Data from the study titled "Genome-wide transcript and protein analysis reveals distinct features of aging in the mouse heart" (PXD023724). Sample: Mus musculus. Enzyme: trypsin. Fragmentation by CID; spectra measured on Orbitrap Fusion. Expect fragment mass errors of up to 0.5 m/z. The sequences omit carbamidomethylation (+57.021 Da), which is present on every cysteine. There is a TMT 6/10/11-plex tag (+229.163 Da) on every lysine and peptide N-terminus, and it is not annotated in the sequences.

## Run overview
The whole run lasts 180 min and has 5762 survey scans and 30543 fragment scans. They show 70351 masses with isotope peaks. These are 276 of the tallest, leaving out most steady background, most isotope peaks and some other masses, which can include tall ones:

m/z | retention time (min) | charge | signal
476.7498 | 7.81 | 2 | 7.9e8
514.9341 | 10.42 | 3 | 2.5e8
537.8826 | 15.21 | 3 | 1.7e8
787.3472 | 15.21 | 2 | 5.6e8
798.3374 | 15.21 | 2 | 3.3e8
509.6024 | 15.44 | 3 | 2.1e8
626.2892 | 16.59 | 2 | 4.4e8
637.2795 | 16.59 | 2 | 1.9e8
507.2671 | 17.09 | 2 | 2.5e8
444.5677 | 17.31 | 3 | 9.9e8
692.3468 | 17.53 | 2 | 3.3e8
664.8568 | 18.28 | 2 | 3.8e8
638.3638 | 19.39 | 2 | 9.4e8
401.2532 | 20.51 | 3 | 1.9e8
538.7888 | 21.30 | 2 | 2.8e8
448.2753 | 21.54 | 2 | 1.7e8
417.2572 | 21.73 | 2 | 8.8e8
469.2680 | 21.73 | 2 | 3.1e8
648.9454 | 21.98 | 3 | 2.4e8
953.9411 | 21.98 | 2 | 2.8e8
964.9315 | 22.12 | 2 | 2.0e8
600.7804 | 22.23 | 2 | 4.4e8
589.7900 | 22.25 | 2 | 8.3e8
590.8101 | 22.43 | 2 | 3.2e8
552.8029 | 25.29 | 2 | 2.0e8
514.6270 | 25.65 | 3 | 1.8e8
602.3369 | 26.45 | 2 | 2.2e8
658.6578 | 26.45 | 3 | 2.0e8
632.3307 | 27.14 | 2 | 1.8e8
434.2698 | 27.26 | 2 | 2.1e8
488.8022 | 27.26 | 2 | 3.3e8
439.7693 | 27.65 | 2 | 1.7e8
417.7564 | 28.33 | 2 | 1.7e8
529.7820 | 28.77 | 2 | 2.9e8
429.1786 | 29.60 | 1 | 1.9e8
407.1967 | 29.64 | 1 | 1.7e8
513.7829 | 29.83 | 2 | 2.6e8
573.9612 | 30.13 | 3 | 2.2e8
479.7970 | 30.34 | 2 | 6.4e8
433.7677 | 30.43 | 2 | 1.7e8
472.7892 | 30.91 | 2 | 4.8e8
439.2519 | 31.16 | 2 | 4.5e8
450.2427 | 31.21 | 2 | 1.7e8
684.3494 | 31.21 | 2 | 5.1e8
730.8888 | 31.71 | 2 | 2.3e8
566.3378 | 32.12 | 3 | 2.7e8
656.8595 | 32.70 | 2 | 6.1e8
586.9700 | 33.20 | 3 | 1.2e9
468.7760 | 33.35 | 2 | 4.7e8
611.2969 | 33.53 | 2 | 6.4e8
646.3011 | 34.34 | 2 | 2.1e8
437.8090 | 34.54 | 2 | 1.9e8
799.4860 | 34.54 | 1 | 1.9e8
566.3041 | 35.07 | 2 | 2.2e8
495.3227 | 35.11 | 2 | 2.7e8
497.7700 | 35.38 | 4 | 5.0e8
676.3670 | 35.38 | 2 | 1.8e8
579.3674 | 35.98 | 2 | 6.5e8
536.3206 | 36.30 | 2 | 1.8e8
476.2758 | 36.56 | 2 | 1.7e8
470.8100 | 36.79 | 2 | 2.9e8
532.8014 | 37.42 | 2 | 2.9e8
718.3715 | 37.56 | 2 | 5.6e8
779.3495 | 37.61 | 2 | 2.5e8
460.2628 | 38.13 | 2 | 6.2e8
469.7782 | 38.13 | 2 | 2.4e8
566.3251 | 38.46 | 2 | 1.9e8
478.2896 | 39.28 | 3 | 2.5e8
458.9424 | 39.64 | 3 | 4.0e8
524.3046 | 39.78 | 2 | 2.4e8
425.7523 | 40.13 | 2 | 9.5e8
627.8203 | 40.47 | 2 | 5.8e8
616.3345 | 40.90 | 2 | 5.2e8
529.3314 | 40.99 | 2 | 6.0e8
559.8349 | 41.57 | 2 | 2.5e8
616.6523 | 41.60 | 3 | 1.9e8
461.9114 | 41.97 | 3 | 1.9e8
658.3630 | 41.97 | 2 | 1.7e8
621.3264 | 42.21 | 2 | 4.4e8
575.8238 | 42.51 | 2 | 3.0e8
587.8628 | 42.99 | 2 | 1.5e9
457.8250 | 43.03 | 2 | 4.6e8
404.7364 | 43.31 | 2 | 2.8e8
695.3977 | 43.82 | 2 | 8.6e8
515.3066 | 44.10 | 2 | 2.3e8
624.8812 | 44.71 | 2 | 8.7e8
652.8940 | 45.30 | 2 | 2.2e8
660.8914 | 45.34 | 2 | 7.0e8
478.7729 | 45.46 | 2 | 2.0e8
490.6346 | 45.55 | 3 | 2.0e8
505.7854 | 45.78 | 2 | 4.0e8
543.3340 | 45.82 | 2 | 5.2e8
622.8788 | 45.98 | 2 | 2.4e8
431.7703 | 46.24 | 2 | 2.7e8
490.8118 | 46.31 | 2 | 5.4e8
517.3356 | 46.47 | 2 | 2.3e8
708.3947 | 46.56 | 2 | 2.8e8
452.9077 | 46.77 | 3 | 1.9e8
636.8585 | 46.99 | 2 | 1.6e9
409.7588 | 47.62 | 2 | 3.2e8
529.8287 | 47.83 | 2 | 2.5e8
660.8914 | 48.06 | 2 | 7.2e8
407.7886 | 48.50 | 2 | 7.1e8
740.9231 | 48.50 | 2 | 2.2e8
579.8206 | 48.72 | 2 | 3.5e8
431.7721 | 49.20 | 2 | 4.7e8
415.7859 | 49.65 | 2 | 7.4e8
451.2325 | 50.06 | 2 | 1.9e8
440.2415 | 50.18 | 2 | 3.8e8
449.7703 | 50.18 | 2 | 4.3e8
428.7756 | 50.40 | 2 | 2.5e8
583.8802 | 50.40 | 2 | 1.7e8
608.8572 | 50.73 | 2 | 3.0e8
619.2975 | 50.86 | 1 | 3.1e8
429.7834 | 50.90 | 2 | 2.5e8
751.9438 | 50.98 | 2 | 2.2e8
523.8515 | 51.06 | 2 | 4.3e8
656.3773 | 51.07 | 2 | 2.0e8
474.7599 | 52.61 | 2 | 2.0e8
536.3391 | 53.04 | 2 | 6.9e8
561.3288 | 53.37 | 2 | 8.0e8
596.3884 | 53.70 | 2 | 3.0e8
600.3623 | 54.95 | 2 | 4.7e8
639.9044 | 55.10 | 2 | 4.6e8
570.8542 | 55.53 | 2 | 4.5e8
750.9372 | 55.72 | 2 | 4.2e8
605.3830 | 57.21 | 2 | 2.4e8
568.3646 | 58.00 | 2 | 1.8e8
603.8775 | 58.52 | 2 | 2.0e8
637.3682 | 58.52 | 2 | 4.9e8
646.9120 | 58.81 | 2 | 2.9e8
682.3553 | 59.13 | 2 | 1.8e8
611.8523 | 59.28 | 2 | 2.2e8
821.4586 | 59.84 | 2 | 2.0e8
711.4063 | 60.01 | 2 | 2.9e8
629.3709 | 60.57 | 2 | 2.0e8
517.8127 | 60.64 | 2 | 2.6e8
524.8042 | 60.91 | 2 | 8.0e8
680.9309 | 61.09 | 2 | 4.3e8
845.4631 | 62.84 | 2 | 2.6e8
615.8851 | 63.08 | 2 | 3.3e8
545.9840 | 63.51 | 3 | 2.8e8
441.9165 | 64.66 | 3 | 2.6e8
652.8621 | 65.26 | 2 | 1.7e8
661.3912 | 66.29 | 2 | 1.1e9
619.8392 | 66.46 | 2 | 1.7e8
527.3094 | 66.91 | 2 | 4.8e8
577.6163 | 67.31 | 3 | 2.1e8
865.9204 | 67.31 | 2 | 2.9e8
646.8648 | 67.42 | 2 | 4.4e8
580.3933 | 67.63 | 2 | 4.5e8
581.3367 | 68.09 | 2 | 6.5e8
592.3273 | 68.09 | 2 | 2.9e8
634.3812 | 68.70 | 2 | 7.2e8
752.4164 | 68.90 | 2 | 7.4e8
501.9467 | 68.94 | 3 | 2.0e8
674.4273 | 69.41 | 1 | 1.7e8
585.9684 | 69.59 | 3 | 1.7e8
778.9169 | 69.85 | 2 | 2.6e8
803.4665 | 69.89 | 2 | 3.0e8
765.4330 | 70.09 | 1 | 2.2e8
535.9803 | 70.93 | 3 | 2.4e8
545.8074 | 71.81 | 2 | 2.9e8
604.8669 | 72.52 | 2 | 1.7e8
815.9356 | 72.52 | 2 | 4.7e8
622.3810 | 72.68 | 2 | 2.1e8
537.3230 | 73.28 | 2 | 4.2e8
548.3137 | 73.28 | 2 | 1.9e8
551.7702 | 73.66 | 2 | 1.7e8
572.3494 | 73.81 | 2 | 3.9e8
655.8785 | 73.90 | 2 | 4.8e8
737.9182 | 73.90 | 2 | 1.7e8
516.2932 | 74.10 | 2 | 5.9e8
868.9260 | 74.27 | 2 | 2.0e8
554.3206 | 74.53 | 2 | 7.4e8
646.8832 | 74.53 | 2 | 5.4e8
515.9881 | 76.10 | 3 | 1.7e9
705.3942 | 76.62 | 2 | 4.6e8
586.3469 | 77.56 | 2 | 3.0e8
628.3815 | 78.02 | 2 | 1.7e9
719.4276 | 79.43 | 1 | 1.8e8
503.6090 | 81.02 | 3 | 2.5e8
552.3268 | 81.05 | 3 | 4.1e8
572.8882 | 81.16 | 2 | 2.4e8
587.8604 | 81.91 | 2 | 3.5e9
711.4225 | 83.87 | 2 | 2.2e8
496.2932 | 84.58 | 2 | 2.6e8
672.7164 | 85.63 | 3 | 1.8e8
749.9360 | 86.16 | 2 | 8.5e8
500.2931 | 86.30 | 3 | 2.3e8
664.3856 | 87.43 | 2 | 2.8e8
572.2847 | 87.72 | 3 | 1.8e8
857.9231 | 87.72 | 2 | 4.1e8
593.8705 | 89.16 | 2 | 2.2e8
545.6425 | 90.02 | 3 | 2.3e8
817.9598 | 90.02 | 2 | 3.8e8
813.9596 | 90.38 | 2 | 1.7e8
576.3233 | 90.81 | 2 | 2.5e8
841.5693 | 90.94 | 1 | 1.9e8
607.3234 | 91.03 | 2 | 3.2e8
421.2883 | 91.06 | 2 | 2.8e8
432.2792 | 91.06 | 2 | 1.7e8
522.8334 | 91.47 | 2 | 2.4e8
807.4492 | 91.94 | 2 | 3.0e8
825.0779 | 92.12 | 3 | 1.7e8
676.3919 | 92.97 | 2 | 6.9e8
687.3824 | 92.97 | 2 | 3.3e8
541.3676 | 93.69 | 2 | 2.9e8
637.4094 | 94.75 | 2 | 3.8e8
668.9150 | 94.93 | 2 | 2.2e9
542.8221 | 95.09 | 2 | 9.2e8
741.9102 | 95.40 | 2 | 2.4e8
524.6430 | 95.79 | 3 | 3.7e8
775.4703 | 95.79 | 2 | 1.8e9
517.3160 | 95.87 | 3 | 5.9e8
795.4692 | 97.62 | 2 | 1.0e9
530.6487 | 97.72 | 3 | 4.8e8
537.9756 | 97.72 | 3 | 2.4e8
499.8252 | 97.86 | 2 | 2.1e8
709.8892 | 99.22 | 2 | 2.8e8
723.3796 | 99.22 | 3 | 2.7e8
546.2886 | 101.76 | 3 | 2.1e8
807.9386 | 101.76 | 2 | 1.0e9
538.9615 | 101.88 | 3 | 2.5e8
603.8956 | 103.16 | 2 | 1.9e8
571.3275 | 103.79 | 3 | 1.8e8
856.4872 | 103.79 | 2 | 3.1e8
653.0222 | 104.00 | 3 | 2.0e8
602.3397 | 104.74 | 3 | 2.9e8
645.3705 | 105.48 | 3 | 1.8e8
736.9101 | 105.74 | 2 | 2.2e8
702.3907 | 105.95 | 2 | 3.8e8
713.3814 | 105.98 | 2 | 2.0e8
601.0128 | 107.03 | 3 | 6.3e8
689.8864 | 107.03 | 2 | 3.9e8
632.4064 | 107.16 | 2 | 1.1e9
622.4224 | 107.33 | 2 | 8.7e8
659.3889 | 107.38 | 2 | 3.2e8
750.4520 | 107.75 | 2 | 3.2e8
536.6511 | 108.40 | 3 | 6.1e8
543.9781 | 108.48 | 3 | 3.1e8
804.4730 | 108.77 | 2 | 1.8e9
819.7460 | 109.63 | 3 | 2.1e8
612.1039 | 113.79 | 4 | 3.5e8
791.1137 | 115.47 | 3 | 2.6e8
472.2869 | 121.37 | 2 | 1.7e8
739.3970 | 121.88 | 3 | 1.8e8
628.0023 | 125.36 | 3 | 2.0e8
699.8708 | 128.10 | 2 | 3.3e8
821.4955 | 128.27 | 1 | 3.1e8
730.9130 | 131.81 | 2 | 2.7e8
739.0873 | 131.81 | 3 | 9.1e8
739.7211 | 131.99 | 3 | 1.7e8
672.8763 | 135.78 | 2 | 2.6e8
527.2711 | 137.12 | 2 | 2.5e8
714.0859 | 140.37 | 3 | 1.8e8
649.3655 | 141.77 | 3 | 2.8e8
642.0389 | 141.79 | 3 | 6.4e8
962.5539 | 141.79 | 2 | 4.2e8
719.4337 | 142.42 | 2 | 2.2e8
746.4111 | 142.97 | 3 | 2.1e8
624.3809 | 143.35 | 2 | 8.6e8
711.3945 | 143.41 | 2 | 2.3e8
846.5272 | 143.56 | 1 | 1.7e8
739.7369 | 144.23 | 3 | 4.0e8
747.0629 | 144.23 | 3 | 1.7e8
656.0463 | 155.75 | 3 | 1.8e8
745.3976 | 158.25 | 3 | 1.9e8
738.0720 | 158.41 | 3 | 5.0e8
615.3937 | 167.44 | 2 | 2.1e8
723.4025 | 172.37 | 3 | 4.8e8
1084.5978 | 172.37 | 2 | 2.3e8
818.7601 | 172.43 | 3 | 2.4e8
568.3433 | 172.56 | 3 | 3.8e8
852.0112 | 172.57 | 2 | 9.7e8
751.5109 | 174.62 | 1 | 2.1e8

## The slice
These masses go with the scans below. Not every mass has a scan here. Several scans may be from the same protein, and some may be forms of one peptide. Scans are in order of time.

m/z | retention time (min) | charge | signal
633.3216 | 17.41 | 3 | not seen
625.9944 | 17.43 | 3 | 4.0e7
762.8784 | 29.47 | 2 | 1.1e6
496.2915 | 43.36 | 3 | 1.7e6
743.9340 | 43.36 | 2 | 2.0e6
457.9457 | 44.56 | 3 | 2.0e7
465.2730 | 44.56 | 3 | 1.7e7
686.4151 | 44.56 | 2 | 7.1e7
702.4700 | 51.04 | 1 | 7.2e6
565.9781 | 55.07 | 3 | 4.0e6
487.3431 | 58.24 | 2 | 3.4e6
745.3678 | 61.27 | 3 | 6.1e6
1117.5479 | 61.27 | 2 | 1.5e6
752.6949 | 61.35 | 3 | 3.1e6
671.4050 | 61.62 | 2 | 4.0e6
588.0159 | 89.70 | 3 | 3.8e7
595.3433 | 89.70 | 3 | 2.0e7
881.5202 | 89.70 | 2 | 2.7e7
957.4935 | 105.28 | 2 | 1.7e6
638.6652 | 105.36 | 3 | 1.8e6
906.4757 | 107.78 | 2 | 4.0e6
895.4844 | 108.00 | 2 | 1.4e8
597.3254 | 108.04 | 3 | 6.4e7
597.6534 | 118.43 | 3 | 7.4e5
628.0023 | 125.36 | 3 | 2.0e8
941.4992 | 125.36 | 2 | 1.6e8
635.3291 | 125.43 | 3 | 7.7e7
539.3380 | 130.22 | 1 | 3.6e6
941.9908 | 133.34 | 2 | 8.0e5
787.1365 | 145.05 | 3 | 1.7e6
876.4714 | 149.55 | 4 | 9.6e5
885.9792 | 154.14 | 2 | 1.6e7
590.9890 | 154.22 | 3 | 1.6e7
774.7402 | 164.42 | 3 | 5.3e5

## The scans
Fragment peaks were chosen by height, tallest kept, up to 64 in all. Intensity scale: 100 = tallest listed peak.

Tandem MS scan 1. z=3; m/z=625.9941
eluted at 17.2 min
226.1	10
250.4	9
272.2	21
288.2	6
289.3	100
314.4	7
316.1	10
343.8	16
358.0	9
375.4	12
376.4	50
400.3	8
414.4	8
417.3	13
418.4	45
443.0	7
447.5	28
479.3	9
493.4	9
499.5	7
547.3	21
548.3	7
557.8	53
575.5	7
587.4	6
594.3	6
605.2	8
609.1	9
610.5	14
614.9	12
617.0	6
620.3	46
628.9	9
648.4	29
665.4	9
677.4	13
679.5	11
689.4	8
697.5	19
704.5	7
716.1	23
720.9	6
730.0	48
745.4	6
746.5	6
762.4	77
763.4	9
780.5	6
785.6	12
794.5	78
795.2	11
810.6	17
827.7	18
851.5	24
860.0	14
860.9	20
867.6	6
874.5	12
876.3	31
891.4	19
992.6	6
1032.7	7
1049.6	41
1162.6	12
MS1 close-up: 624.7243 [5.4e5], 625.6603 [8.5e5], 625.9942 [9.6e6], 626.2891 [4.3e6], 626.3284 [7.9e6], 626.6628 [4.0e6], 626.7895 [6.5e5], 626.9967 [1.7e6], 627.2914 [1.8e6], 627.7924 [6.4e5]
Best candidate: RLQSIGTENTEENR (near certain)
Protein: Fructose-bisphosphate aldolase A (Aldoa, P05064)
Labelled peaks: 289.3: y2+ | 418.4: y3+ | 547.3: y4+ | 648.4: y5+ | 762.4: y6+ | 891.4: y7+ | 992.6: y8+ | 1049.6: y9+ | 1162.6: y10+ | 689.4: y12++ | 499.5: b2+ | 250.4: b2++ | 314.4: b3++ | 358.0: b4++ | 827.7: b5+ | 414.4: b5++ | 443.0: b6++ | 493.4: b7++ | 557.8: b8++ | 614.9: b9++ | 665.4: b10++ | 730.0: b11++ | 794.5: b12++ | 851.5: b13++ | 272.2: y2-NH3+ | 400.3: y3-H2O+ | 745.4: y6-NH3+ | 874.5: y7-NH3+ | 610.5: b3-NH3+ | 697.5: b4-NH3+ | 810.6: b5-NH3+ | 867.6: b6-NH3+ | 720.9: b11-H2O++ | 785.6: b12-H2O++ | 620.3: prec-H2O+++ | 548.3: y4+ isotope | 763.4: y6+ isotope

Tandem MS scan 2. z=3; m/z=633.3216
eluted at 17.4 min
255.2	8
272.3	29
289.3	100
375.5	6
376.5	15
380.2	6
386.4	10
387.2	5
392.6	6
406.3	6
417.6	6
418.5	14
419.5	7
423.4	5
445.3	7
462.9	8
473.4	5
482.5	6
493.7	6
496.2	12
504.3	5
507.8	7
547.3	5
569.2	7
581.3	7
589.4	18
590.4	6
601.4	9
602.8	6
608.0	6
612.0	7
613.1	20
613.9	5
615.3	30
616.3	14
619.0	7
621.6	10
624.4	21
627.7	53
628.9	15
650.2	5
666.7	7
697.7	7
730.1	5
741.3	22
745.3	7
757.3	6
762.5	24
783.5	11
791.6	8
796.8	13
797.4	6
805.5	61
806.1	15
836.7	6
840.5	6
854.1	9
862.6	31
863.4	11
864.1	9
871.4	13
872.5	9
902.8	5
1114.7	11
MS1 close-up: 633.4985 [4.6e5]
Compared with scan 1, the neutral mass is about 21.98 Da heavier. Shared peaks include that scan's b7++, b9++, y2+ and y3+. Shifted by that mass, divided by the ion's charge: that scan's b11++ to 741.3, b12++ to 805.5, b13++ to 862.6.
Best candidate: RLQSIGTENTEENR, carrying a sodium ion in place of a proton (+21.982 Da) at an undetermined site (very likely)
Protein: Fructose-bisphosphate aldolase A (Aldoa, P05064)
Labelled peaks: 289.3: y2+ | 418.5: y3+ | 507.8: y8++ | 386.4: b1+ | 493.7: b7++ | 1114.7: b8+ | 615.3: b9++ | 741.3: b11++ | 805.5: b12++ | 862.6: b13++ | 272.3: y2-NH3+ | 482.5: b2-NH3+ | 796.8: b12-H2O++

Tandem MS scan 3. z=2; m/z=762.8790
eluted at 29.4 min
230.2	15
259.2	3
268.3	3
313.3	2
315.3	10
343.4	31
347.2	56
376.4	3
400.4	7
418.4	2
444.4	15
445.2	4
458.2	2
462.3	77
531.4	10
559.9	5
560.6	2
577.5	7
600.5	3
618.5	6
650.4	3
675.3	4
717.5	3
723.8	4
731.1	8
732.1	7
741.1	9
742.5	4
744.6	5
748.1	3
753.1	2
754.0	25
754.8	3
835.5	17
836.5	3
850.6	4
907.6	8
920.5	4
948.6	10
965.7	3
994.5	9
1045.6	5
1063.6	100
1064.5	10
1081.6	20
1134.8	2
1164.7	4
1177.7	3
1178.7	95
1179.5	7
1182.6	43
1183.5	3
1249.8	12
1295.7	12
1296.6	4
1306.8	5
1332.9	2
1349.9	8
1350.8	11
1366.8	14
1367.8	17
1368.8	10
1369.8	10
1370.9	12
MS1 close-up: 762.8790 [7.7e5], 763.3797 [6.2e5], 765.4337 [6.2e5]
Best candidate: LTSSGCIDDATR (near certain)
Protein: Inositol hexakisphosphate and diphosphoinositol-pentakisphosphate kinase (Ppip5k2, E9Q9J4)
Labelled peaks: 347.2: y3+ | 462.3: y4+ | 577.5: y5+ | 850.6: y7+ | 907.6: y8+ | 994.5: y9+ | 1081.6: y10+ | 1182.6: y11+ | 343.4: b1+ | 444.4: b2+ | 531.4: b3+ | 618.5: b4+ | 675.3: b5+ | 835.5: b6+ | 948.6: b7+ | 1063.6: b8+ | 1178.7: b9+ | 1249.8: b10+ | 1350.8: b11+ | 259.2: y2-NH3+ | 1164.7: y11-H2O+ | 600.5: b4-H2O+ | 1045.6: b8-H2O+ | 315.3: a1+ | 920.5: a7+ | 754.0: prec-H2O++ | 836.5: b6+ isotope | 1179.5: b9+ isotope | 1183.5: y11+ isotope

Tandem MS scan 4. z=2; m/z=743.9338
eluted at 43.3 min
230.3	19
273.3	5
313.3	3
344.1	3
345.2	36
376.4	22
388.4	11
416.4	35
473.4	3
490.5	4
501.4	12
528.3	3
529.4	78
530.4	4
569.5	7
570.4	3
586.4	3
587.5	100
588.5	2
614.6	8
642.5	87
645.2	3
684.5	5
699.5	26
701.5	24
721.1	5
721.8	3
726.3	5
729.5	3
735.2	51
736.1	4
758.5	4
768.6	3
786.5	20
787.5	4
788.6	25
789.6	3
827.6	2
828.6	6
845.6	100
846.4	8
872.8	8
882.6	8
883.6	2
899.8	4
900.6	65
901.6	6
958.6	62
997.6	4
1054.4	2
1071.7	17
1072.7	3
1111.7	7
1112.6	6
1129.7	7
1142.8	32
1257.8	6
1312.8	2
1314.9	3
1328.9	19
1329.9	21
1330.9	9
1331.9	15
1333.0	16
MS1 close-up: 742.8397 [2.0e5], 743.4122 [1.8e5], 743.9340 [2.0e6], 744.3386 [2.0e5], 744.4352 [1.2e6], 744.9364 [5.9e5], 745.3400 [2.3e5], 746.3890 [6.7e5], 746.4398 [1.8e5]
Best candidate: DALLGSNPNK (near certain)
Protein: Myomesin-1 (Myom1, Q62234)
Labelled peaks: 376.4: y1+ | 490.5: y2+ | 587.5: y3+ | 701.5: y4+ | 788.6: y5+ | 845.6: y6+ | 958.6: y7+ | 1071.7: y8+ | 1142.8: y9+ | 345.2: b1+ | 416.4: b2+ | 529.4: b3+ | 642.5: b4+ | 699.5: b5+ | 786.5: b6+ | 900.6: b7+ | 997.6: b8+ | 1111.7: b9+ | 473.4: y2-NH3+ | 569.5: y3-H2O+ | 684.5: y4-NH3+ | 827.6: y6-H2O+ | 828.6: y6-NH3+ | 768.6: b6-H2O+ | 882.6: b7-H2O+ | 388.4: a2+ | 501.4: a3+ | 614.6: a4+ | 758.5: a6+ | 735.2: prec-H2O++ | 530.4: b3+ isotope | 588.5: y3+ isotope | 787.5: b6+ isotope | 789.6: y5+ isotope | 846.4: y6+ isotope | 901.6: b7+ isotope | 1072.7: y8+ isotope

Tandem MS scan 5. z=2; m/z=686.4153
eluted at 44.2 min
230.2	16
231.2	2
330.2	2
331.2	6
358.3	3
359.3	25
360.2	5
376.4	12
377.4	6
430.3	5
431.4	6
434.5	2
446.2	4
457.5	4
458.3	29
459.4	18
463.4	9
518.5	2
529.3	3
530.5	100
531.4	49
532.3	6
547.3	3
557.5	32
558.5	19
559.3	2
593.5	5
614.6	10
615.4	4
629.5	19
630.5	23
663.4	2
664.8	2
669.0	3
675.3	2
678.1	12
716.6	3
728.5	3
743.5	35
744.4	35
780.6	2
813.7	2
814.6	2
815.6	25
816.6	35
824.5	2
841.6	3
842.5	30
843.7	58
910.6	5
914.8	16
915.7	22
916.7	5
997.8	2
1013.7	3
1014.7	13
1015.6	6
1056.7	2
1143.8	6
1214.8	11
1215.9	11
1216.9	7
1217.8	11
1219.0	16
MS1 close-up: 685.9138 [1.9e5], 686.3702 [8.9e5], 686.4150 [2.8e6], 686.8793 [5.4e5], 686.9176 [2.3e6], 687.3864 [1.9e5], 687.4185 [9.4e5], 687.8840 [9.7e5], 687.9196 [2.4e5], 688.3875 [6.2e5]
Best candidate: EVVGEVPGK (near certain)
Protein: Myomesin-1 (Myom1, Q62234)
Labelled peaks: 376.4: y1+ | 530.5: y3+ | 629.5: y4+ | 815.6: y6+ | 914.8: y7+ | 1013.7: y8+ | 359.3: b1+ | 458.3: b2+ | 557.5: b3+ | 614.6: b4+ | 743.5: b5+ | 842.5: b6+ | 358.3: y1-H2O+ | 824.5: b6-H2O+ | 331.2: a1+ | 430.3: a2+ | 814.6: a6+ | 360.2: b1+ isotope | 615.4: b4+ isotope

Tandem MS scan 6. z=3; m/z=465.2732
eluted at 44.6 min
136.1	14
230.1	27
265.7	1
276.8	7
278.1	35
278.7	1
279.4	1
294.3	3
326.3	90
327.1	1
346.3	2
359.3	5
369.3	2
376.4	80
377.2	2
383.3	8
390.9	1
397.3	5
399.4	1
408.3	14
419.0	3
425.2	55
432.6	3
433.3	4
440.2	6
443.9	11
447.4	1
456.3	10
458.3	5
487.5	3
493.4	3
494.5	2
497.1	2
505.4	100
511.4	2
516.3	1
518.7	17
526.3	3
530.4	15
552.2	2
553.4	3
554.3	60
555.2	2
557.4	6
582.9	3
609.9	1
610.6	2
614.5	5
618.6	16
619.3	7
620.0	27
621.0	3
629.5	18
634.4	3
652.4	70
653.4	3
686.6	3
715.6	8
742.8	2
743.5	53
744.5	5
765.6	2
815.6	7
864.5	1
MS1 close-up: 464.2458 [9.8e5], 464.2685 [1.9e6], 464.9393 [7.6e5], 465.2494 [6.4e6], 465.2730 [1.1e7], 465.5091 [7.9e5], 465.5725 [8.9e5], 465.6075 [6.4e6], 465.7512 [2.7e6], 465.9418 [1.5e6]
Best candidate: EVVGEVPGK + a sodium ion in place of a proton (+21.982 Da) (site open) (toss-up)
Protein: Myomesin-1 (Myom1, Q62234), if the peptide is right
Labelled peaks: 376.4: y1+ | 433.3: y2+ | 530.4: y3+ | 629.5: y4+ | 518.7: y8++ | 458.3: b2+ | 557.4: b3+ | 614.5: b4+ | 383.3: b5++ | 440.2: b2-H2O+ | 377.2: y1+ isotope

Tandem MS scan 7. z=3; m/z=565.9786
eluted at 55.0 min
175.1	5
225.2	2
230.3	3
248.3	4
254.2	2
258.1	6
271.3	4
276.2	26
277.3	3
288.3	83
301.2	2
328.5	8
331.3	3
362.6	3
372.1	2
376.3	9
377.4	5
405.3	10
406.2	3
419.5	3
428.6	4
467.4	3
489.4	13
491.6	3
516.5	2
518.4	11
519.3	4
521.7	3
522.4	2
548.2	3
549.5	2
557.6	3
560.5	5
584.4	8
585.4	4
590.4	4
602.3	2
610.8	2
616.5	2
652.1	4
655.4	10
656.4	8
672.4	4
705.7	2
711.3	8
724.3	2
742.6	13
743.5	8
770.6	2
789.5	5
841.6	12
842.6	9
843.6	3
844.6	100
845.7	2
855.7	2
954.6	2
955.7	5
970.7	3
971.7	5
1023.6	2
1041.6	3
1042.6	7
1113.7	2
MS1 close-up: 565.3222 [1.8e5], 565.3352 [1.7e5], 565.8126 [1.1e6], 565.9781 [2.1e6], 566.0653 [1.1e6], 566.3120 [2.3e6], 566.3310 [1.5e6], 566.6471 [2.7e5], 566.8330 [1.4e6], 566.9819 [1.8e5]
Best candidate: TPGVAADLSHIETR (near certain)
Protein: Malate dehydrogenase, mitochondrial (Mdh2, P08249)
Labelled peaks: 175.1: y1+ | 276.2: y2+ | 405.3: y3+ | 518.4: y4+ | 742.6: y6+ | 331.3: b1+ | 584.4: b4+ | 841.6: b7+ | 954.6: b8+ | 467.4: b3-H2O+ | 328.5: y5++ or b5++ | 655.4: y5+ or b5+ | 406.2: y3+ isotope | 519.3: y4+ isotope | 585.4: b4+ isotope | 743.5: y6+ isotope

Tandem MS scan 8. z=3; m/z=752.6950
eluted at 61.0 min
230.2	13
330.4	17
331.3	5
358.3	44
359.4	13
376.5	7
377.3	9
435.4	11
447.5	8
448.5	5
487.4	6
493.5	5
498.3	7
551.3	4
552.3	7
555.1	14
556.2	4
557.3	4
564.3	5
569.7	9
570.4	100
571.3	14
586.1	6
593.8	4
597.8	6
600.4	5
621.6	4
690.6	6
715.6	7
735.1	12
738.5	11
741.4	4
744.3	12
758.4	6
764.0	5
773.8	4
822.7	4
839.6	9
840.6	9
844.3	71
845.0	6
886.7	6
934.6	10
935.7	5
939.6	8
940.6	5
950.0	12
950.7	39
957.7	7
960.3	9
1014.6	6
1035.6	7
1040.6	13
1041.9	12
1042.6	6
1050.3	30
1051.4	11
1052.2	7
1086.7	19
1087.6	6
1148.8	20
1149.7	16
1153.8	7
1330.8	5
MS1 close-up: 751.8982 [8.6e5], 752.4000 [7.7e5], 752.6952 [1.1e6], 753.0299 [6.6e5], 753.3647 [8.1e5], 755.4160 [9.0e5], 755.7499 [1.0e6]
Best candidate: QPDTTGGAEITGYYVNYR + a sodium ion in place of a proton (+21.982 Da) (site open) (toss-up)
Protein: Myomesin-1 (Myom1, Q62234), if the peptide is right
Labelled peaks: 551.3: y4+ | 934.6: y7+ | 1035.6: y8+ | 1148.8: y9+ | 844.3: y15++ | 950.0: y17++ | 358.3: b1+ | 570.4: b3+ | 886.7: b7+ | 957.7: b8+ | 555.1: b9++ | 690.6: b12++ | 960.3: b16++ | 552.3: b3-H2O+ | 939.6: b8-H2O+ | 330.4: a1+ | 359.4: b1+ isotope | 571.3: b3+ isotope | 935.7: y7+ isotope | 1149.7: y9+ isotope

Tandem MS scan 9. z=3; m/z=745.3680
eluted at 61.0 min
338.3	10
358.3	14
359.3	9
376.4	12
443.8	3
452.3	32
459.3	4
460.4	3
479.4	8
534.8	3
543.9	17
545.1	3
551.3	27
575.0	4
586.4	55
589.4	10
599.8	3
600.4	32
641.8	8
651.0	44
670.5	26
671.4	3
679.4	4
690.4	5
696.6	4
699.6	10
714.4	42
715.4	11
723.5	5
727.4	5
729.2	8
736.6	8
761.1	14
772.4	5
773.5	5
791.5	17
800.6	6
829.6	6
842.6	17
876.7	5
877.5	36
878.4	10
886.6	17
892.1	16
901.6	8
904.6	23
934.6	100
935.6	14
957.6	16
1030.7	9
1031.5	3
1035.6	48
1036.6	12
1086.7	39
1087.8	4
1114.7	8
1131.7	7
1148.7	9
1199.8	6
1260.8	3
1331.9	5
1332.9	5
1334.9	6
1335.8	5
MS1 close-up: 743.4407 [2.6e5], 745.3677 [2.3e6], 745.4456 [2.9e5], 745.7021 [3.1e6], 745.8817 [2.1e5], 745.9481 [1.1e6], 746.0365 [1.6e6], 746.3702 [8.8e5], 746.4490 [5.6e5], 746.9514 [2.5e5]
Best candidate: QPDTTGGAEITGYYVNYR (near certain)
Protein: Myomesin-1 (Myom1, Q62234)
Labelled peaks: 338.3: y2+ | 452.3: y3+ | 551.3: y4+ | 714.4: y5+ | 877.5: y6+ | 934.6: y7+ | 1035.6: y8+ | 1148.7: y9+ | 575.0: y9++ | 358.3: b1+ | 772.4: b5+ | 829.6: b6+ | 886.6: b7+ | 957.6: b8+ | 1086.7: b9+ | 543.9: b9++ | 1199.8: b10+ | 600.4: b10++ | 651.0: b11++ | 679.4: b12++ | 761.1: b13++ | 842.6: b14++ | 892.1: b15++ | 1030.7: b17++ | 773.5: y14-H2O++ | 641.8: b11-H2O++ | 670.5: b12-H2O++ | 715.4: y5+ isotope | 878.4: y6+ isotope | 935.6: y7+ isotope | 1036.6: y8+ isotope | 1087.8: b9+ isotope

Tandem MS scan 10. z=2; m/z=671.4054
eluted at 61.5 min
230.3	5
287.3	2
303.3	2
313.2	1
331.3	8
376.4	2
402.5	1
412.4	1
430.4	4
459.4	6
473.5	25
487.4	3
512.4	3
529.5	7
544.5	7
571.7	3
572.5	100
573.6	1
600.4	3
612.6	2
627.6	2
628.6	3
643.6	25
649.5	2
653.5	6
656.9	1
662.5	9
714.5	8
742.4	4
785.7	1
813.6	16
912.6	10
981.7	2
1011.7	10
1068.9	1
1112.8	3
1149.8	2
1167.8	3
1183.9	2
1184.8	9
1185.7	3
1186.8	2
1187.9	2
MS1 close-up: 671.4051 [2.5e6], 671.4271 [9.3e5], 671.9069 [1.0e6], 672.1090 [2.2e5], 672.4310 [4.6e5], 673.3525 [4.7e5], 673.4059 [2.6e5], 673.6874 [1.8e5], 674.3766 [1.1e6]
Best candidate: TVGLNVPASVR (near certain)
Protein: Cytochrome b-c1 complex subunit Rieske, mitochondrial (Uqcrfs1, Q9CR68)
Labelled peaks: 529.5: y5+ | 628.6: y6+ | 742.4: y7+ | 912.6: y9+ | 1011.7: y10+ | 331.3: b1+ | 430.4: b2+ | 487.4: b3+ | 600.4: b4+ | 714.5: b5+ | 813.6: b6+ | 981.7: b8+ | 1167.8: b10+ | 512.4: y5-NH3+ | 412.4: b2-H2O+ | 303.3: a1+ | 459.4: a3+ | 572.5: a4+ | 662.5: prec-H2O++

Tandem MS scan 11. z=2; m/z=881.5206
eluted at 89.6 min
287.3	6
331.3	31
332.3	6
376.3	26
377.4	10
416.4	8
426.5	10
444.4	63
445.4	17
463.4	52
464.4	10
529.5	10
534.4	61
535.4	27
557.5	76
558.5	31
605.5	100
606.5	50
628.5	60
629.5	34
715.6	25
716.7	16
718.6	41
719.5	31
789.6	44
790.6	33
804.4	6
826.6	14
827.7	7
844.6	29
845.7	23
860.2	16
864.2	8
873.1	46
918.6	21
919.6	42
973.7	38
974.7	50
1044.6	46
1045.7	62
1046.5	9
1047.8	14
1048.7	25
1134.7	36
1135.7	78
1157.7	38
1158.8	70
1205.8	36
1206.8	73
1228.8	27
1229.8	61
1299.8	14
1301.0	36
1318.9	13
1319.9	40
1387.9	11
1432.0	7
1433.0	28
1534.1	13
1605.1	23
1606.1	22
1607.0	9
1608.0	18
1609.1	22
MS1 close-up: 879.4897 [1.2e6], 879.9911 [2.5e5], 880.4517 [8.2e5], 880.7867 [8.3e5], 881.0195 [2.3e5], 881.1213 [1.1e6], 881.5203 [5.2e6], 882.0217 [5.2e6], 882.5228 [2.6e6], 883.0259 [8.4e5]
Best candidate: TLLASEEAIAASK (near certain)
Protein: Myomesin-1 (Myom1, Q62234)
Labelled peaks: 376.3: y1+ | 463.4: y2+ | 534.4: y3+ | 605.5: y4+ | 718.6: y5+ | 789.6: y6+ | 918.6: y7+ | 1047.8: y8+ | 1134.7: y9+ | 1205.8: y10+ | 1318.9: y11+ | 1432.0: y12+ | 331.3: b1+ | 444.4: b2+ | 557.5: b3+ | 628.5: b4+ | 715.6: b5+ | 844.6: b6+ | 973.7: b7+ | 1044.6: b8+ | 1157.7: b9+ | 1228.8: b10+ | 1299.8: b11+ | 426.5: b2-H2O+ | 826.6: b6-H2O+ | 416.4: a2+ | 529.5: a3+ | 464.4: y2+ isotope | 535.4: y3+ isotope | 558.5: b3+ isotope | 606.5: y4+ isotope | 827.7: b6-H2O+ isotope

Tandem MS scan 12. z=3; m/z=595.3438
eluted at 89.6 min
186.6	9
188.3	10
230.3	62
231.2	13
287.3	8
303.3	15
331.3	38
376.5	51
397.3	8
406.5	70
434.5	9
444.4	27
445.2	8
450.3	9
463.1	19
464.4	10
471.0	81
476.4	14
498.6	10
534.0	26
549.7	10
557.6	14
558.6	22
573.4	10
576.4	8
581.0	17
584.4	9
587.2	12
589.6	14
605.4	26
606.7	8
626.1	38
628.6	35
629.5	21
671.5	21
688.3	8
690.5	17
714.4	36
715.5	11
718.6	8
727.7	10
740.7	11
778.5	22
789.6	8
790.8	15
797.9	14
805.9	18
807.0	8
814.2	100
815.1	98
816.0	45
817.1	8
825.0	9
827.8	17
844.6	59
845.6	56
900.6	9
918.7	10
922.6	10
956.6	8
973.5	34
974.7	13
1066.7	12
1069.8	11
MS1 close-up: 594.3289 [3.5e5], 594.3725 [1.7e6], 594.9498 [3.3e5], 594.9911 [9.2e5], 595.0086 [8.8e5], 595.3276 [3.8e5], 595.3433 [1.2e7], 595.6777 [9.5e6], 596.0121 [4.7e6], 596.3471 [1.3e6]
Compared with scan 11, this peptide measures about 21.98 Da heavier. Shared peaks include that scan's b2+, b3+, b4+, b6+, y1+, y4+, y5+ and y6+. Moved by the same mass: that scan's b8+ to 1066.7, y8+ to 1069.8.
Best candidate: TLLASEEAIAASK + a sodium ion in place of a proton (+21.982 Da) (site open) (very likely)
Protein: Myomesin-1 (Myom1, Q62234)
Labelled peaks: 376.5: y1+ | 605.4: y4+ | 718.6: y5+ | 789.6: y6+ | 471.0: y7++ | 1069.8: y8+ | 727.7: y12++ | 331.3: b1+ | 444.4: b2+ | 557.6: b3+ | 628.6: b4+ | 844.6: b6+ | 498.6: b7++ | 1066.7: b8+ | 534.0: b8++ | 626.1: b10++ | 303.3: a1+ or y4++ | 589.6: prec-H2O+++

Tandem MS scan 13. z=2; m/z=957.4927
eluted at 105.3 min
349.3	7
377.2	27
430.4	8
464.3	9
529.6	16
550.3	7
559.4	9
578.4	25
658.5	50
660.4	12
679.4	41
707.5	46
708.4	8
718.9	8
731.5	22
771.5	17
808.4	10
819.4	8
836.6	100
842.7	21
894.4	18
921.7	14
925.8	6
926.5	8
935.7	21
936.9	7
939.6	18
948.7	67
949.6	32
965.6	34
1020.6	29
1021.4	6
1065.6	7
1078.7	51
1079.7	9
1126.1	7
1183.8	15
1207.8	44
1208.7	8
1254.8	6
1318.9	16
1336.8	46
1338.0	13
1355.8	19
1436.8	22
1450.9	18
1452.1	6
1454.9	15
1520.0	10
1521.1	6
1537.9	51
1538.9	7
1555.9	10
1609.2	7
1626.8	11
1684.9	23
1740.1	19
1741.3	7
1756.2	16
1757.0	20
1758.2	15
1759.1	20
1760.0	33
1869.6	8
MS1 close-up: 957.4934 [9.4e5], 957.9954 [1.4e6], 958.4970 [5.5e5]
Best candidate: FSNEEIAM[+31.9898]ATVTALR (very likely)
Protein: Fructose-bisphosphate aldolase A (Aldoa, P05064)
Labelled peaks: 559.4: y5+ | 660.4: y6+ | 731.5: y7+ | 965.6: y9+ | 1078.7: y10+ | 1207.8: y11+ | 1336.8: y12+ | 1450.9: y13+ | 1537.9: y14+ | 464.3: b2+ | 578.4: b3+ | 707.5: b4+ | 836.6: b5+ | 1020.6: b7+ | 1183.8: b8+ | 1254.8: b9+ | 1355.8: b10+ | 1454.9: b11+ | 1555.9: b12+ | 1626.8: b13+ | 1740.1: b14+ | 1318.9: y12-H2O+ | 819.4: b5-NH3+ | 1436.8: b11-H2O+ | 349.3: a1+ | 550.3: a3+ | 808.4: a5+ | 921.7: a6+ | 948.7: prec-H2O++ | 708.4: b4+ isotope | 1021.4: b7+ isotope | 1079.7: y10+ isotope | 1208.7: y11+ isotope | 1338.0: y12+ isotope | 1452.1: y13+ isotope | 1741.3: b14+ isotope

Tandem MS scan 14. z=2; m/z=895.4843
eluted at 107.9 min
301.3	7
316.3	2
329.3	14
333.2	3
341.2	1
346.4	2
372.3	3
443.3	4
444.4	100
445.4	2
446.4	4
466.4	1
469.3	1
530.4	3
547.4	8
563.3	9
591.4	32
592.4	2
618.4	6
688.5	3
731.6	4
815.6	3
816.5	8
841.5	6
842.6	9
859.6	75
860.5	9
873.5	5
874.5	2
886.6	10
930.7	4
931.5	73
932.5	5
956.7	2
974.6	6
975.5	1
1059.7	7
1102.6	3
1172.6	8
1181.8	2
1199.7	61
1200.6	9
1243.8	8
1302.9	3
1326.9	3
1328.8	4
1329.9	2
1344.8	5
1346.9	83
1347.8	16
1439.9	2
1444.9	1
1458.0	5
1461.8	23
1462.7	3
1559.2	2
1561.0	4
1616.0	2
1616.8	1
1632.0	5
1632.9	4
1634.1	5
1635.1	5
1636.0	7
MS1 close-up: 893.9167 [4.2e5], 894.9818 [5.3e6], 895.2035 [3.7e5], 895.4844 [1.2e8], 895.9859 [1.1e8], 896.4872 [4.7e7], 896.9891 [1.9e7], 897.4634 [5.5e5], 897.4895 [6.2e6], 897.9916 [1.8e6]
Best candidate: VDFPQDQLATLTGR (near certain)
Protein: Malate dehydrogenase, mitochondrial (Mdh2, P08249)
Labelled peaks: 333.2: y3+ | 446.4: y4+ | 547.4: y5+ | 618.4: y6+ | 731.6: y7+ | 859.6: y8+ | 974.6: y9+ | 1102.6: y10+ | 1199.7: y11+ | 1346.9: y12+ | 1461.8: y13+ | 329.3: b1+ | 444.4: b2+ | 591.4: b3+ | 688.5: b4+ | 816.5: b5+ | 931.5: b6+ | 1059.7: b7+ | 1172.6: b8+ | 1243.8: b9+ | 1344.8: b10+ | 1458.0: b11+ | 1616.0: b13+ | 316.3: y3-NH3+ | 530.4: y5-NH3+ | 841.5: y8-H2O+ | 842.6: y8-NH3+ | 1181.8: y11-H2O+ | 1328.8: y12-H2O+ | 1326.9: b10-H2O+ | 1439.9: b11-H2O+ | 301.3: a1+ | 563.3: a3+ | 886.6: prec-H2O++ | 445.4: b2+ isotope | 592.4: b3+ isotope | 860.5: y8+ isotope | 932.5: b6+ isotope | 975.5: y9+ isotope | 1200.6: y11+ isotope | 1329.9: y12-H2O+ isotope | 1347.8: y12+ isotope | 1462.7: y13+ isotope | 1616.8: b13+ isotope

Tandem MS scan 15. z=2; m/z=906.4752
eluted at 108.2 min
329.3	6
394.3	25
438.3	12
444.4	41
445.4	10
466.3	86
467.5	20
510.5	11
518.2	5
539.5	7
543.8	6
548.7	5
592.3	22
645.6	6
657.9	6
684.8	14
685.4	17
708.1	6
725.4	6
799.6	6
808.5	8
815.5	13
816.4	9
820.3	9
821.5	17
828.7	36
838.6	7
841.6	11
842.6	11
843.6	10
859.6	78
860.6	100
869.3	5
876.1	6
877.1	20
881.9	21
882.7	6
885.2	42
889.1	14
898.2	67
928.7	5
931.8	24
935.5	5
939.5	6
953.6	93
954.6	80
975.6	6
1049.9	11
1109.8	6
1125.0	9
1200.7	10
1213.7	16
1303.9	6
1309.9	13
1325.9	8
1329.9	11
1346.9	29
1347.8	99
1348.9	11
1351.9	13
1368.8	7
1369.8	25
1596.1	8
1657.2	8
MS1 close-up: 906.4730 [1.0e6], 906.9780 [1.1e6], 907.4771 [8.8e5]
Best candidate: none found

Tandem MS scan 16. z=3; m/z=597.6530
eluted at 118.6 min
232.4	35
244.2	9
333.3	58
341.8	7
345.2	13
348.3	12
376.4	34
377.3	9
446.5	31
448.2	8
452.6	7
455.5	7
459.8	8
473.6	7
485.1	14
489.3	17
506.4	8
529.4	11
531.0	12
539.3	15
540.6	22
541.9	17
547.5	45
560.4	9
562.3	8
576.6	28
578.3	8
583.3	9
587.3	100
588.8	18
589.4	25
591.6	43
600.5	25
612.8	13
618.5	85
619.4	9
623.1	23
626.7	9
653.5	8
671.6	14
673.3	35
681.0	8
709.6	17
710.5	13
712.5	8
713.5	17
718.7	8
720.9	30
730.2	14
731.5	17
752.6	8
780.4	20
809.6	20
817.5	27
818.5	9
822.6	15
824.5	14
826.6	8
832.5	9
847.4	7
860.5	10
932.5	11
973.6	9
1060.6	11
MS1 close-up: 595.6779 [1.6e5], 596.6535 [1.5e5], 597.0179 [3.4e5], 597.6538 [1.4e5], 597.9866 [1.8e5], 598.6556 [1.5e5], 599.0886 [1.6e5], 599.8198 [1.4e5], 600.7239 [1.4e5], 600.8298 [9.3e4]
Against scan 14, the neutral mass is about 0.98 Da heavier. The peaks in common include scan 14's y3+, y4+, y5+, y6+ and y7+.
Best candidate: VDFPQ[+0.9840]DQLATLTGR (likely); alternatively VDFPQDQ[+0.9840]LATLTGR (long shot)
The site of the modification is ambiguous.
Protein: Malate dehydrogenase, mitochondrial (Mdh2, P08249)
Labelled peaks, taking the likeliest candidate: 232.4: y2+ | 333.3: y3+ | 446.5: y4+ | 547.5: y5+ | 618.5: y6+ | 731.5: y7+ | 817.5: b5+ | 932.5: b6+ | 1060.6: b7+ | 531.0: b7++ | 587.3: b8++ | 623.1: b9++ | 673.3: b10++ | 730.2: b11++ | 780.4: b12++ | 529.4: y5-H2O+ | 600.5: y6-H2O+ | 720.9: b11-H2O++ | 619.4: y6+ isotope | 818.5: b5+ isotope

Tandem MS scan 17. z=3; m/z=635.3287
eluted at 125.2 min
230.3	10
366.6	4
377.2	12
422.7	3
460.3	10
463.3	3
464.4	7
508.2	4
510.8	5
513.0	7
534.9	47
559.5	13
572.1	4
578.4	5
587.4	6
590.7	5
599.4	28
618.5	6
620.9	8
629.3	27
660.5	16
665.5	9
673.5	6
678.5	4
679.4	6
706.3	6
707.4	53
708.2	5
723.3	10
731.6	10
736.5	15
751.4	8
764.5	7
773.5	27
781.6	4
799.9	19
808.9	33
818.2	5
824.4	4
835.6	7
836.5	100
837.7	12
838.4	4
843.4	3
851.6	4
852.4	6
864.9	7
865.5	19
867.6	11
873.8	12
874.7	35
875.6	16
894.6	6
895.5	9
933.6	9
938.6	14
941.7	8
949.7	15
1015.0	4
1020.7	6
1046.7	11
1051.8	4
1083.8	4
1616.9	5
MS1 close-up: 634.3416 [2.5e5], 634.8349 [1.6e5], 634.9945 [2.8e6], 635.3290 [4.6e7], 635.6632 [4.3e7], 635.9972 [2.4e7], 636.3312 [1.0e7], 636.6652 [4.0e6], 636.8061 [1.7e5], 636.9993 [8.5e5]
Best candidate: unassigned

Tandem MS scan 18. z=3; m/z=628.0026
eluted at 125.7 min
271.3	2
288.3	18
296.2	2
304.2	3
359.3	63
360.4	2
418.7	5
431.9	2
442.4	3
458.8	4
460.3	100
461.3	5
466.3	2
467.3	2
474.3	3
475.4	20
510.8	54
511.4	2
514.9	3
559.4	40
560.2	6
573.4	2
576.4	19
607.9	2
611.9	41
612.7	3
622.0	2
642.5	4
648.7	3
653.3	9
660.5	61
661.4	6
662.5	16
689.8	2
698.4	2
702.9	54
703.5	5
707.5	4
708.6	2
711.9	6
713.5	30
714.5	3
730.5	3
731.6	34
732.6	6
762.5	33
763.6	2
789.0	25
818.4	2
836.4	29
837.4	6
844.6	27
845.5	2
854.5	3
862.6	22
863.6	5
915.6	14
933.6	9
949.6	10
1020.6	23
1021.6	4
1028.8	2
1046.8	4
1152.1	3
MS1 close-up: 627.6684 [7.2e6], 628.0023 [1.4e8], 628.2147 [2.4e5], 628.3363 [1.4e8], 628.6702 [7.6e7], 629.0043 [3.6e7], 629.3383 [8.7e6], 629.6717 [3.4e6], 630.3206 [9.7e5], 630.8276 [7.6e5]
Compared with scan 13, the neutral mass is about 31.98 Da lighter. The peaks in common include that scan's b4+, b5+, b7+, y5+, y6+ and y7+. Shifted by that mass: scan 13's y9+ to 933.6, y10+ to 1046.8.
Best candidate: FSNEEIAMATVTALR (near certain)
Protein: Fructose-bisphosphate aldolase A (Aldoa, P05064)
Labelled peaks: 288.3: y2+ | 359.3: y3+ | 460.3: y4+ | 559.4: y5+ | 660.5: y6+ | 731.6: y7+ | 862.6: y8+ | 933.6: y9+ | 1046.8: y10+ | 707.5: b4+ | 836.4: b5+ | 949.6: b6+ | 475.4: b6++ | 1020.6: b7+ | 510.8: b7++ | 576.4: b8++ | 611.9: b9++ | 662.5: b10++ | 711.9: b11++ | 762.5: b12++ | 854.5: b14++ | 442.4: y4-H2O+ | 642.5: y6-H2O+ | 844.6: y8-H2O+ | 915.6: y9-H2O+ | 514.9: y10-H2O++ | 818.4: b5-H2O+ | 702.9: b11-H2O++ | 789.0: b13-H2O++ | 653.3: y12++ or b10-H2O++ | 360.4: y3+ isotope | 461.3: y4+ isotope | 661.4: y6+ isotope | 732.6: y7+ isotope | 837.4: b5+ isotope | 845.5: y8-H2O+ isotope | 863.6: y8+ isotope | 1021.6: b7+ isotope

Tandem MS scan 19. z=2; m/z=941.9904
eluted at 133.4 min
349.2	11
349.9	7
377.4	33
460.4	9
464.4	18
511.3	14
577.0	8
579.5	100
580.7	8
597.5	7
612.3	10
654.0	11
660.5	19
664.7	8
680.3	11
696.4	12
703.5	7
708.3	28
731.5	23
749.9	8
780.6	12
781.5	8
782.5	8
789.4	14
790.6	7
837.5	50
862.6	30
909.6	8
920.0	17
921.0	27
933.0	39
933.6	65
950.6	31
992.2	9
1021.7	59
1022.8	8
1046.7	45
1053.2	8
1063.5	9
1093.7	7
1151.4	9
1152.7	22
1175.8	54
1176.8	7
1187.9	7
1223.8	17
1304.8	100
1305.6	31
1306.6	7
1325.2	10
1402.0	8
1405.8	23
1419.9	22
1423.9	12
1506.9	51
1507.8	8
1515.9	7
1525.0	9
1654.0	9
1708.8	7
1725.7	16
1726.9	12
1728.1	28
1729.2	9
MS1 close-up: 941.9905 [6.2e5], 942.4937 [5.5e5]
Compared with scan 18, this peptide measures about 0.98 Da heavier. Shared peaks include scan 18's y4+, y6+, y7+, y8+, y9+ and y10+.
Best candidate: FSN[+0.9840]EEIAMATVTALR (near certain)
Protein: Fructose-bisphosphate aldolase A (Aldoa, P05064)
Labelled peaks: 460.4: y4+ | 660.5: y6+ | 731.5: y7+ | 862.6: y8+ | 933.6: y9+ | 1046.7: y10+ | 1175.8: y11+ | 1304.8: y12+ | 1419.9: y13+ | 1506.9: y14+ | 377.4: b1+ | 464.4: b2+ | 579.5: b3+ | 708.3: b4+ | 837.5: b5+ | 950.6: b6+ | 1021.7: b7+ | 1152.7: b8+ | 1223.8: b9+ | 1423.9: b11+ | 1525.0: b12+ | 1708.8: b14+ | 1405.8: b11-H2O+ | 349.2: a1+ | 933.0: prec-H2O++ | 1022.8: b7+ isotope | 1176.8: y11+ isotope

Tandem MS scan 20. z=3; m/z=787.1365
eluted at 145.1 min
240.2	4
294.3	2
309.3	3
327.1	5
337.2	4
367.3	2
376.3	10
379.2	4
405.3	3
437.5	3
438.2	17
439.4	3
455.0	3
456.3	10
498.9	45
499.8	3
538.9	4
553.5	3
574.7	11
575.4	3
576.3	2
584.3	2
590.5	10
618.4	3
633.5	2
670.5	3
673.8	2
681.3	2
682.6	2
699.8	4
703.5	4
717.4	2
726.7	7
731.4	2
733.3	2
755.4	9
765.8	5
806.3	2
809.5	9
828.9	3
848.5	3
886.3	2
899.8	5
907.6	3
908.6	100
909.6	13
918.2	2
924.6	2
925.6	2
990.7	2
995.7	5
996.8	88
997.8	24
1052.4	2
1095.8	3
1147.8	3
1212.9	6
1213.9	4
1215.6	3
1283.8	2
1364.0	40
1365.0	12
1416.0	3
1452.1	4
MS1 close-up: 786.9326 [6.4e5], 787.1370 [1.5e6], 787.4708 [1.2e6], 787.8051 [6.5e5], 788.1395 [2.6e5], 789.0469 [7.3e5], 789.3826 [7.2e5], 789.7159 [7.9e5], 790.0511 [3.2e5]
Best candidate: PLLQGAVPAASEPPVLDVK (near certain)
Protein: Cytochrome b-c1 complex subunit Rieske, mitochondrial (Uqcrfs1, Q9CR68)
Labelled peaks: 376.3: y1+ | 590.5: y3+ | 703.5: y4+ | 899.8: y6+ | 996.8: y7+ | 498.9: y7++ | 1212.9: y9+ | 1283.8: y10+ | 1452.1: y12+ | 726.7: y12++ | 553.5: b3+ | 809.5: b6+ | 908.6: b7+ | 538.9: b9++ | 1147.8: b10+ | 574.7: b10++ | 1364.0: b12+ | 682.6: b12++ | 909.6: b7+ isotope | 997.8: y7+ isotope | 1213.9: y9+ isotope | 1365.0: b12+ isotope

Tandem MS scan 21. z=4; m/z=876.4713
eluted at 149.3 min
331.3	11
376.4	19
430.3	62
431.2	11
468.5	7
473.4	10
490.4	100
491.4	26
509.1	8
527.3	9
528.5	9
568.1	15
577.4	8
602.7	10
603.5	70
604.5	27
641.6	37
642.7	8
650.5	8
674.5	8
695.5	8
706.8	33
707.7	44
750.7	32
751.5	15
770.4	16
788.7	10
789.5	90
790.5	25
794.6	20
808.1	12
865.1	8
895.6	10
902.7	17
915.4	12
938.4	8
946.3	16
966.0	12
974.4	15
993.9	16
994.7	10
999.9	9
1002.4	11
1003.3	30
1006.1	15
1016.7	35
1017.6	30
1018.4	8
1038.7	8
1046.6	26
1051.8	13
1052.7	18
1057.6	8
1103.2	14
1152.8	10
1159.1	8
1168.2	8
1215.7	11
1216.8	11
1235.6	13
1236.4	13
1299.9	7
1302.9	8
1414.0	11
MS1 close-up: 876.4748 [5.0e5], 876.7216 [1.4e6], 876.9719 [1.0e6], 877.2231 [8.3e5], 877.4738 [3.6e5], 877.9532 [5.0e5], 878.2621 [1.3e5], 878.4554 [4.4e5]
Best candidate: TVPPAVTGVTFLSGGQSEEEASINLN[+0.9840]AINK (very likely); alternatively TVPPAVTGVTFLSGGQSEEEASIN[+0.9840]LNAINK (long shot)
The site of the modification is ambiguous.
Protein: Fructose-bisphosphate aldolase A (Aldoa, P05064)
Labelled peaks, taking the likeliest candidate: 376.4: y1+ | 490.4: y2+ | 603.5: y3+ | 674.5: y4+ | 789.5: y5+ | 902.7: y6+ | 1016.7: y7+ | 509.1: y7++ | 1216.8: y9+ | 974.4: y16++ | 331.3: b1+ | 430.3: b2+ | 527.3: b3+ | 695.5: b5+ | 794.6: b6+ | 895.6: b7+ | 1051.8: b9+ | 1152.8: b10+ | 1299.9: b11+ | 650.5: b11++ | 750.7: b13++ | 915.4: b17++ | 473.4: y2-NH3+ | 431.2: b2+ isotope | 491.4: y2+ isotope | 604.5: y3+ isotope | 790.5: y5+ isotope

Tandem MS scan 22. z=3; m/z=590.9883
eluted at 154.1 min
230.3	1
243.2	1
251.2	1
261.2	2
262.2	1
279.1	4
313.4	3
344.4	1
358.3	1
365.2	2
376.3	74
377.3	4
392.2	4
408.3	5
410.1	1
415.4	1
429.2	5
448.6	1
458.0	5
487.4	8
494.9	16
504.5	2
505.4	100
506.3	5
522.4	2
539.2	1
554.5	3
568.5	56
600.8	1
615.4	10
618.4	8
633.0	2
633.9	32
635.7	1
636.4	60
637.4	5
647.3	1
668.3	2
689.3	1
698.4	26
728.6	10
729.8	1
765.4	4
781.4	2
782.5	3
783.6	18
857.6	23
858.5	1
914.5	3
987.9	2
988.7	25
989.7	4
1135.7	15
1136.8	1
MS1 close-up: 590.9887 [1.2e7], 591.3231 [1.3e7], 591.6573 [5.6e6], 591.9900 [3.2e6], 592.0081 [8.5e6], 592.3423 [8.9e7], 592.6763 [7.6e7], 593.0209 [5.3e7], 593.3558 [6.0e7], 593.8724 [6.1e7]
Best candidate: NTGIIEMFMEK (near certain)
Protein: Myomesin-1 (Myom1, Q62234)
Labelled peaks: 376.3: y1+ | 505.4: y2+ | 636.4: y3+ | 783.6: y4+ | 392.2: y4++ | 914.5: y5+ | 458.0: y5++ | 522.4: y6++ | 615.4: b4+ | 728.6: b5+ | 857.6: b6+ | 429.2: b6++ | 988.7: b7+ | 494.9: b7++ | 1135.7: b8+ | 568.5: b8++ | 633.9: b9++ | 698.4: b10++ | 487.4: y2-H2O+ | 618.4: y3-H2O+ | 765.4: y4-H2O+ | 377.3: y1+ isotope | 506.3: y2+ isotope | 637.4: y3+ isotope | 729.8: b5+ isotope | 858.5: b6+ isotope | 989.7: b7+ isotope | 1136.8: b8+ isotope

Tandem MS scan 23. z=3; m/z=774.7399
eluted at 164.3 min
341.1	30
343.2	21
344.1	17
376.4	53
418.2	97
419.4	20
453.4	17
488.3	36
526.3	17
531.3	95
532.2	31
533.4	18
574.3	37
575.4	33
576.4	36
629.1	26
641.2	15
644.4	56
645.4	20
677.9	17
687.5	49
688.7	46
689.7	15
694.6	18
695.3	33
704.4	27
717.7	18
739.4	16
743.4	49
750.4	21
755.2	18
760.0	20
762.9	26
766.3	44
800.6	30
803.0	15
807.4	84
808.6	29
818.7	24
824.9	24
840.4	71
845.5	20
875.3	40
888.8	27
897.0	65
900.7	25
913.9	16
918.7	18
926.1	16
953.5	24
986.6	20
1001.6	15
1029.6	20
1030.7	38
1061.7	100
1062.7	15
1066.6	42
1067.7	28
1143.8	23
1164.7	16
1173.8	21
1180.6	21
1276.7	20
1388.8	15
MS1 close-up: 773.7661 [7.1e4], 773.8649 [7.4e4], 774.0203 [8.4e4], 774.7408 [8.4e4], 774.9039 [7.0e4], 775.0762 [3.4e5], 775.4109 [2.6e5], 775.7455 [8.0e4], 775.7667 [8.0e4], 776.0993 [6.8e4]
Best candidate: NPFVINDLNMQYLIQDR (near certain)
Protein: Inositol hexakisphosphate and diphosphoinositol-pentakisphosphate kinase (Ppip5k2, E9Q9J4)
Labelled peaks: 418.2: y3+ | 531.3: y4+ | 644.4: y5+ | 807.4: y6+ | 1066.6: y8+ | 1180.6: y9+ | 818.7: y13++ | 687.5: b4+ | 800.6: b5+ | 1029.6: b7+ | 629.1: b9++ | 694.6: b10++ | 840.4: b12++ | 897.0: b13++ | 953.5: b14++ | 1001.6: a7+ | 419.4: y3+ isotope | 532.2: y4+ isotope | 645.4: y5+ isotope | 1067.7: y8+ isotope

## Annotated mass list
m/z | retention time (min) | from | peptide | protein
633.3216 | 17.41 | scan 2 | RLQSIGTENTEENR with a sodium ion in place of a proton (+21.982 Da); the site is not settled | Aldoa
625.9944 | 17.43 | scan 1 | RLQSIGTENTEENR | Aldoa
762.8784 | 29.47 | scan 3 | LTSSGCIDDATR | Ppip5k2
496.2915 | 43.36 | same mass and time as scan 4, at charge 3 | DALLGSNPNK | Myom1
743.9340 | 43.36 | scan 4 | DALLGSNPNK | Myom1
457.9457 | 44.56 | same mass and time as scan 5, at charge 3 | EVVGEVPGK | Myom1
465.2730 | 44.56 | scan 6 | EVVGEVPGK plus a sodium ion in place of a proton (+21.982 Da), site not determined (only a guess) | Myom1, if the peptide is right
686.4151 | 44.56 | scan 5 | EVVGEVPGK | Myom1
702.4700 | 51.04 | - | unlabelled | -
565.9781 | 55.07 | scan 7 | TPGVAADLSHIETR | Mdh2
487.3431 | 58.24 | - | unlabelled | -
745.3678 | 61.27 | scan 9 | QPDTTGGAEITGYYVNYR | Myom1
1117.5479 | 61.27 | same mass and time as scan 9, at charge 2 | QPDTTGGAEITGYYVNYR | Myom1
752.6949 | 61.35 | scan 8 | QPDTTGGAEITGYYVNYR and a sodium ion in place of a proton (+21.982 Da), position not fixed by the fragments (only a guess) | Myom1, if the peptide is right
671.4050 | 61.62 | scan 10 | TVGLNVPASVR | Uqcrfs1
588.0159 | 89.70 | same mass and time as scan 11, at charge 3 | TLLASEEAIAASK | Myom1
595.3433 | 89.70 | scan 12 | TLLASEEAIAASK plus a sodium ion in place of a proton (+21.982 Da), site not determined | Myom1
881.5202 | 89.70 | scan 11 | TLLASEEAIAASK | Myom1
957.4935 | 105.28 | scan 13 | FSNEEIAM[+31.9898]ATVTALR | Aldoa
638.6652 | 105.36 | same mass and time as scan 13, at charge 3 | FSNEEIAM[+31.9898]ATVTALR | Aldoa
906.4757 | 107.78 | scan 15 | unlabelled | -
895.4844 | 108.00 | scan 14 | VDFPQDQLATLTGR | Mdh2
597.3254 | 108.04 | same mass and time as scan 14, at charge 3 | VDFPQDQLATLTGR | Mdh2
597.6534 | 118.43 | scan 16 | VDFPQ[+0.9840]DQLATLTGR (site uncertain) | Mdh2
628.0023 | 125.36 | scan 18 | FSNEEIAMATVTALR | Aldoa
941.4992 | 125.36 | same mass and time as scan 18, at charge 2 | FSNEEIAMATVTALR | Aldoa
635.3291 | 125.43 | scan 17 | unlabelled | -
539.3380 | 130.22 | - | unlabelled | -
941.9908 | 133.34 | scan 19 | FSN[+0.9840]EEIAMATVTALR | Aldoa
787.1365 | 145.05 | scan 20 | PLLQGAVPAASEPPVLDVK | Uqcrfs1
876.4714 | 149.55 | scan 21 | TVPPAVTGVTFLSGGQSEEEASINLN[+0.9840]AINK (site uncertain) | Aldoa
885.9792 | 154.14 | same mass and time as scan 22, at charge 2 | NTGIIEMFMEK | Myom1
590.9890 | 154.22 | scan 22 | NTGIIEMFMEK | Myom1
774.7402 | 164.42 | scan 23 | NPFVINDLNMQYLIQDR | Ppip5k2

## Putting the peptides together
- Scans 1, 2, 13, 18, 19 and 21: 3 peptides of Fructose-bisphosphate aldolase A (Aldoa, P05064). These scans cover residues 43-56, 244-258 and 260-289 of its 364 residues.
- Scans 3 and 23: 2 peptides of Inositol hexakisphosphate and diphosphoinositol-pentakisphosphate kinase (Ppip5k2, E9Q9J4). These scans cover residues 118-134 and 1088-1099 of its 1242 residues.
- Scans 4, 5, 9, 11, 12 and 22: 5 peptides of Myomesin-1 (Myom1, Q62234). These scans cover residues 181-193, 852-861, 938-964 and 1279-1289 of its 1667 residues. Scans 6 and 8 may belong here too.
- Scans 7, 14 and 16: 2 peptides of Malate dehydrogenase, mitochondrial (Mdh2, P08249). These scans cover residues 61-74 and 216-229 of its 338 residues.
- Scans 10 and 20: 2 peptides of Cytochrome b-c1 complex subunit Rieske, mitochondrial (Uqcrfs1, Q9CR68). These scans cover residues 28-46 and 67-77 of its 274 residues.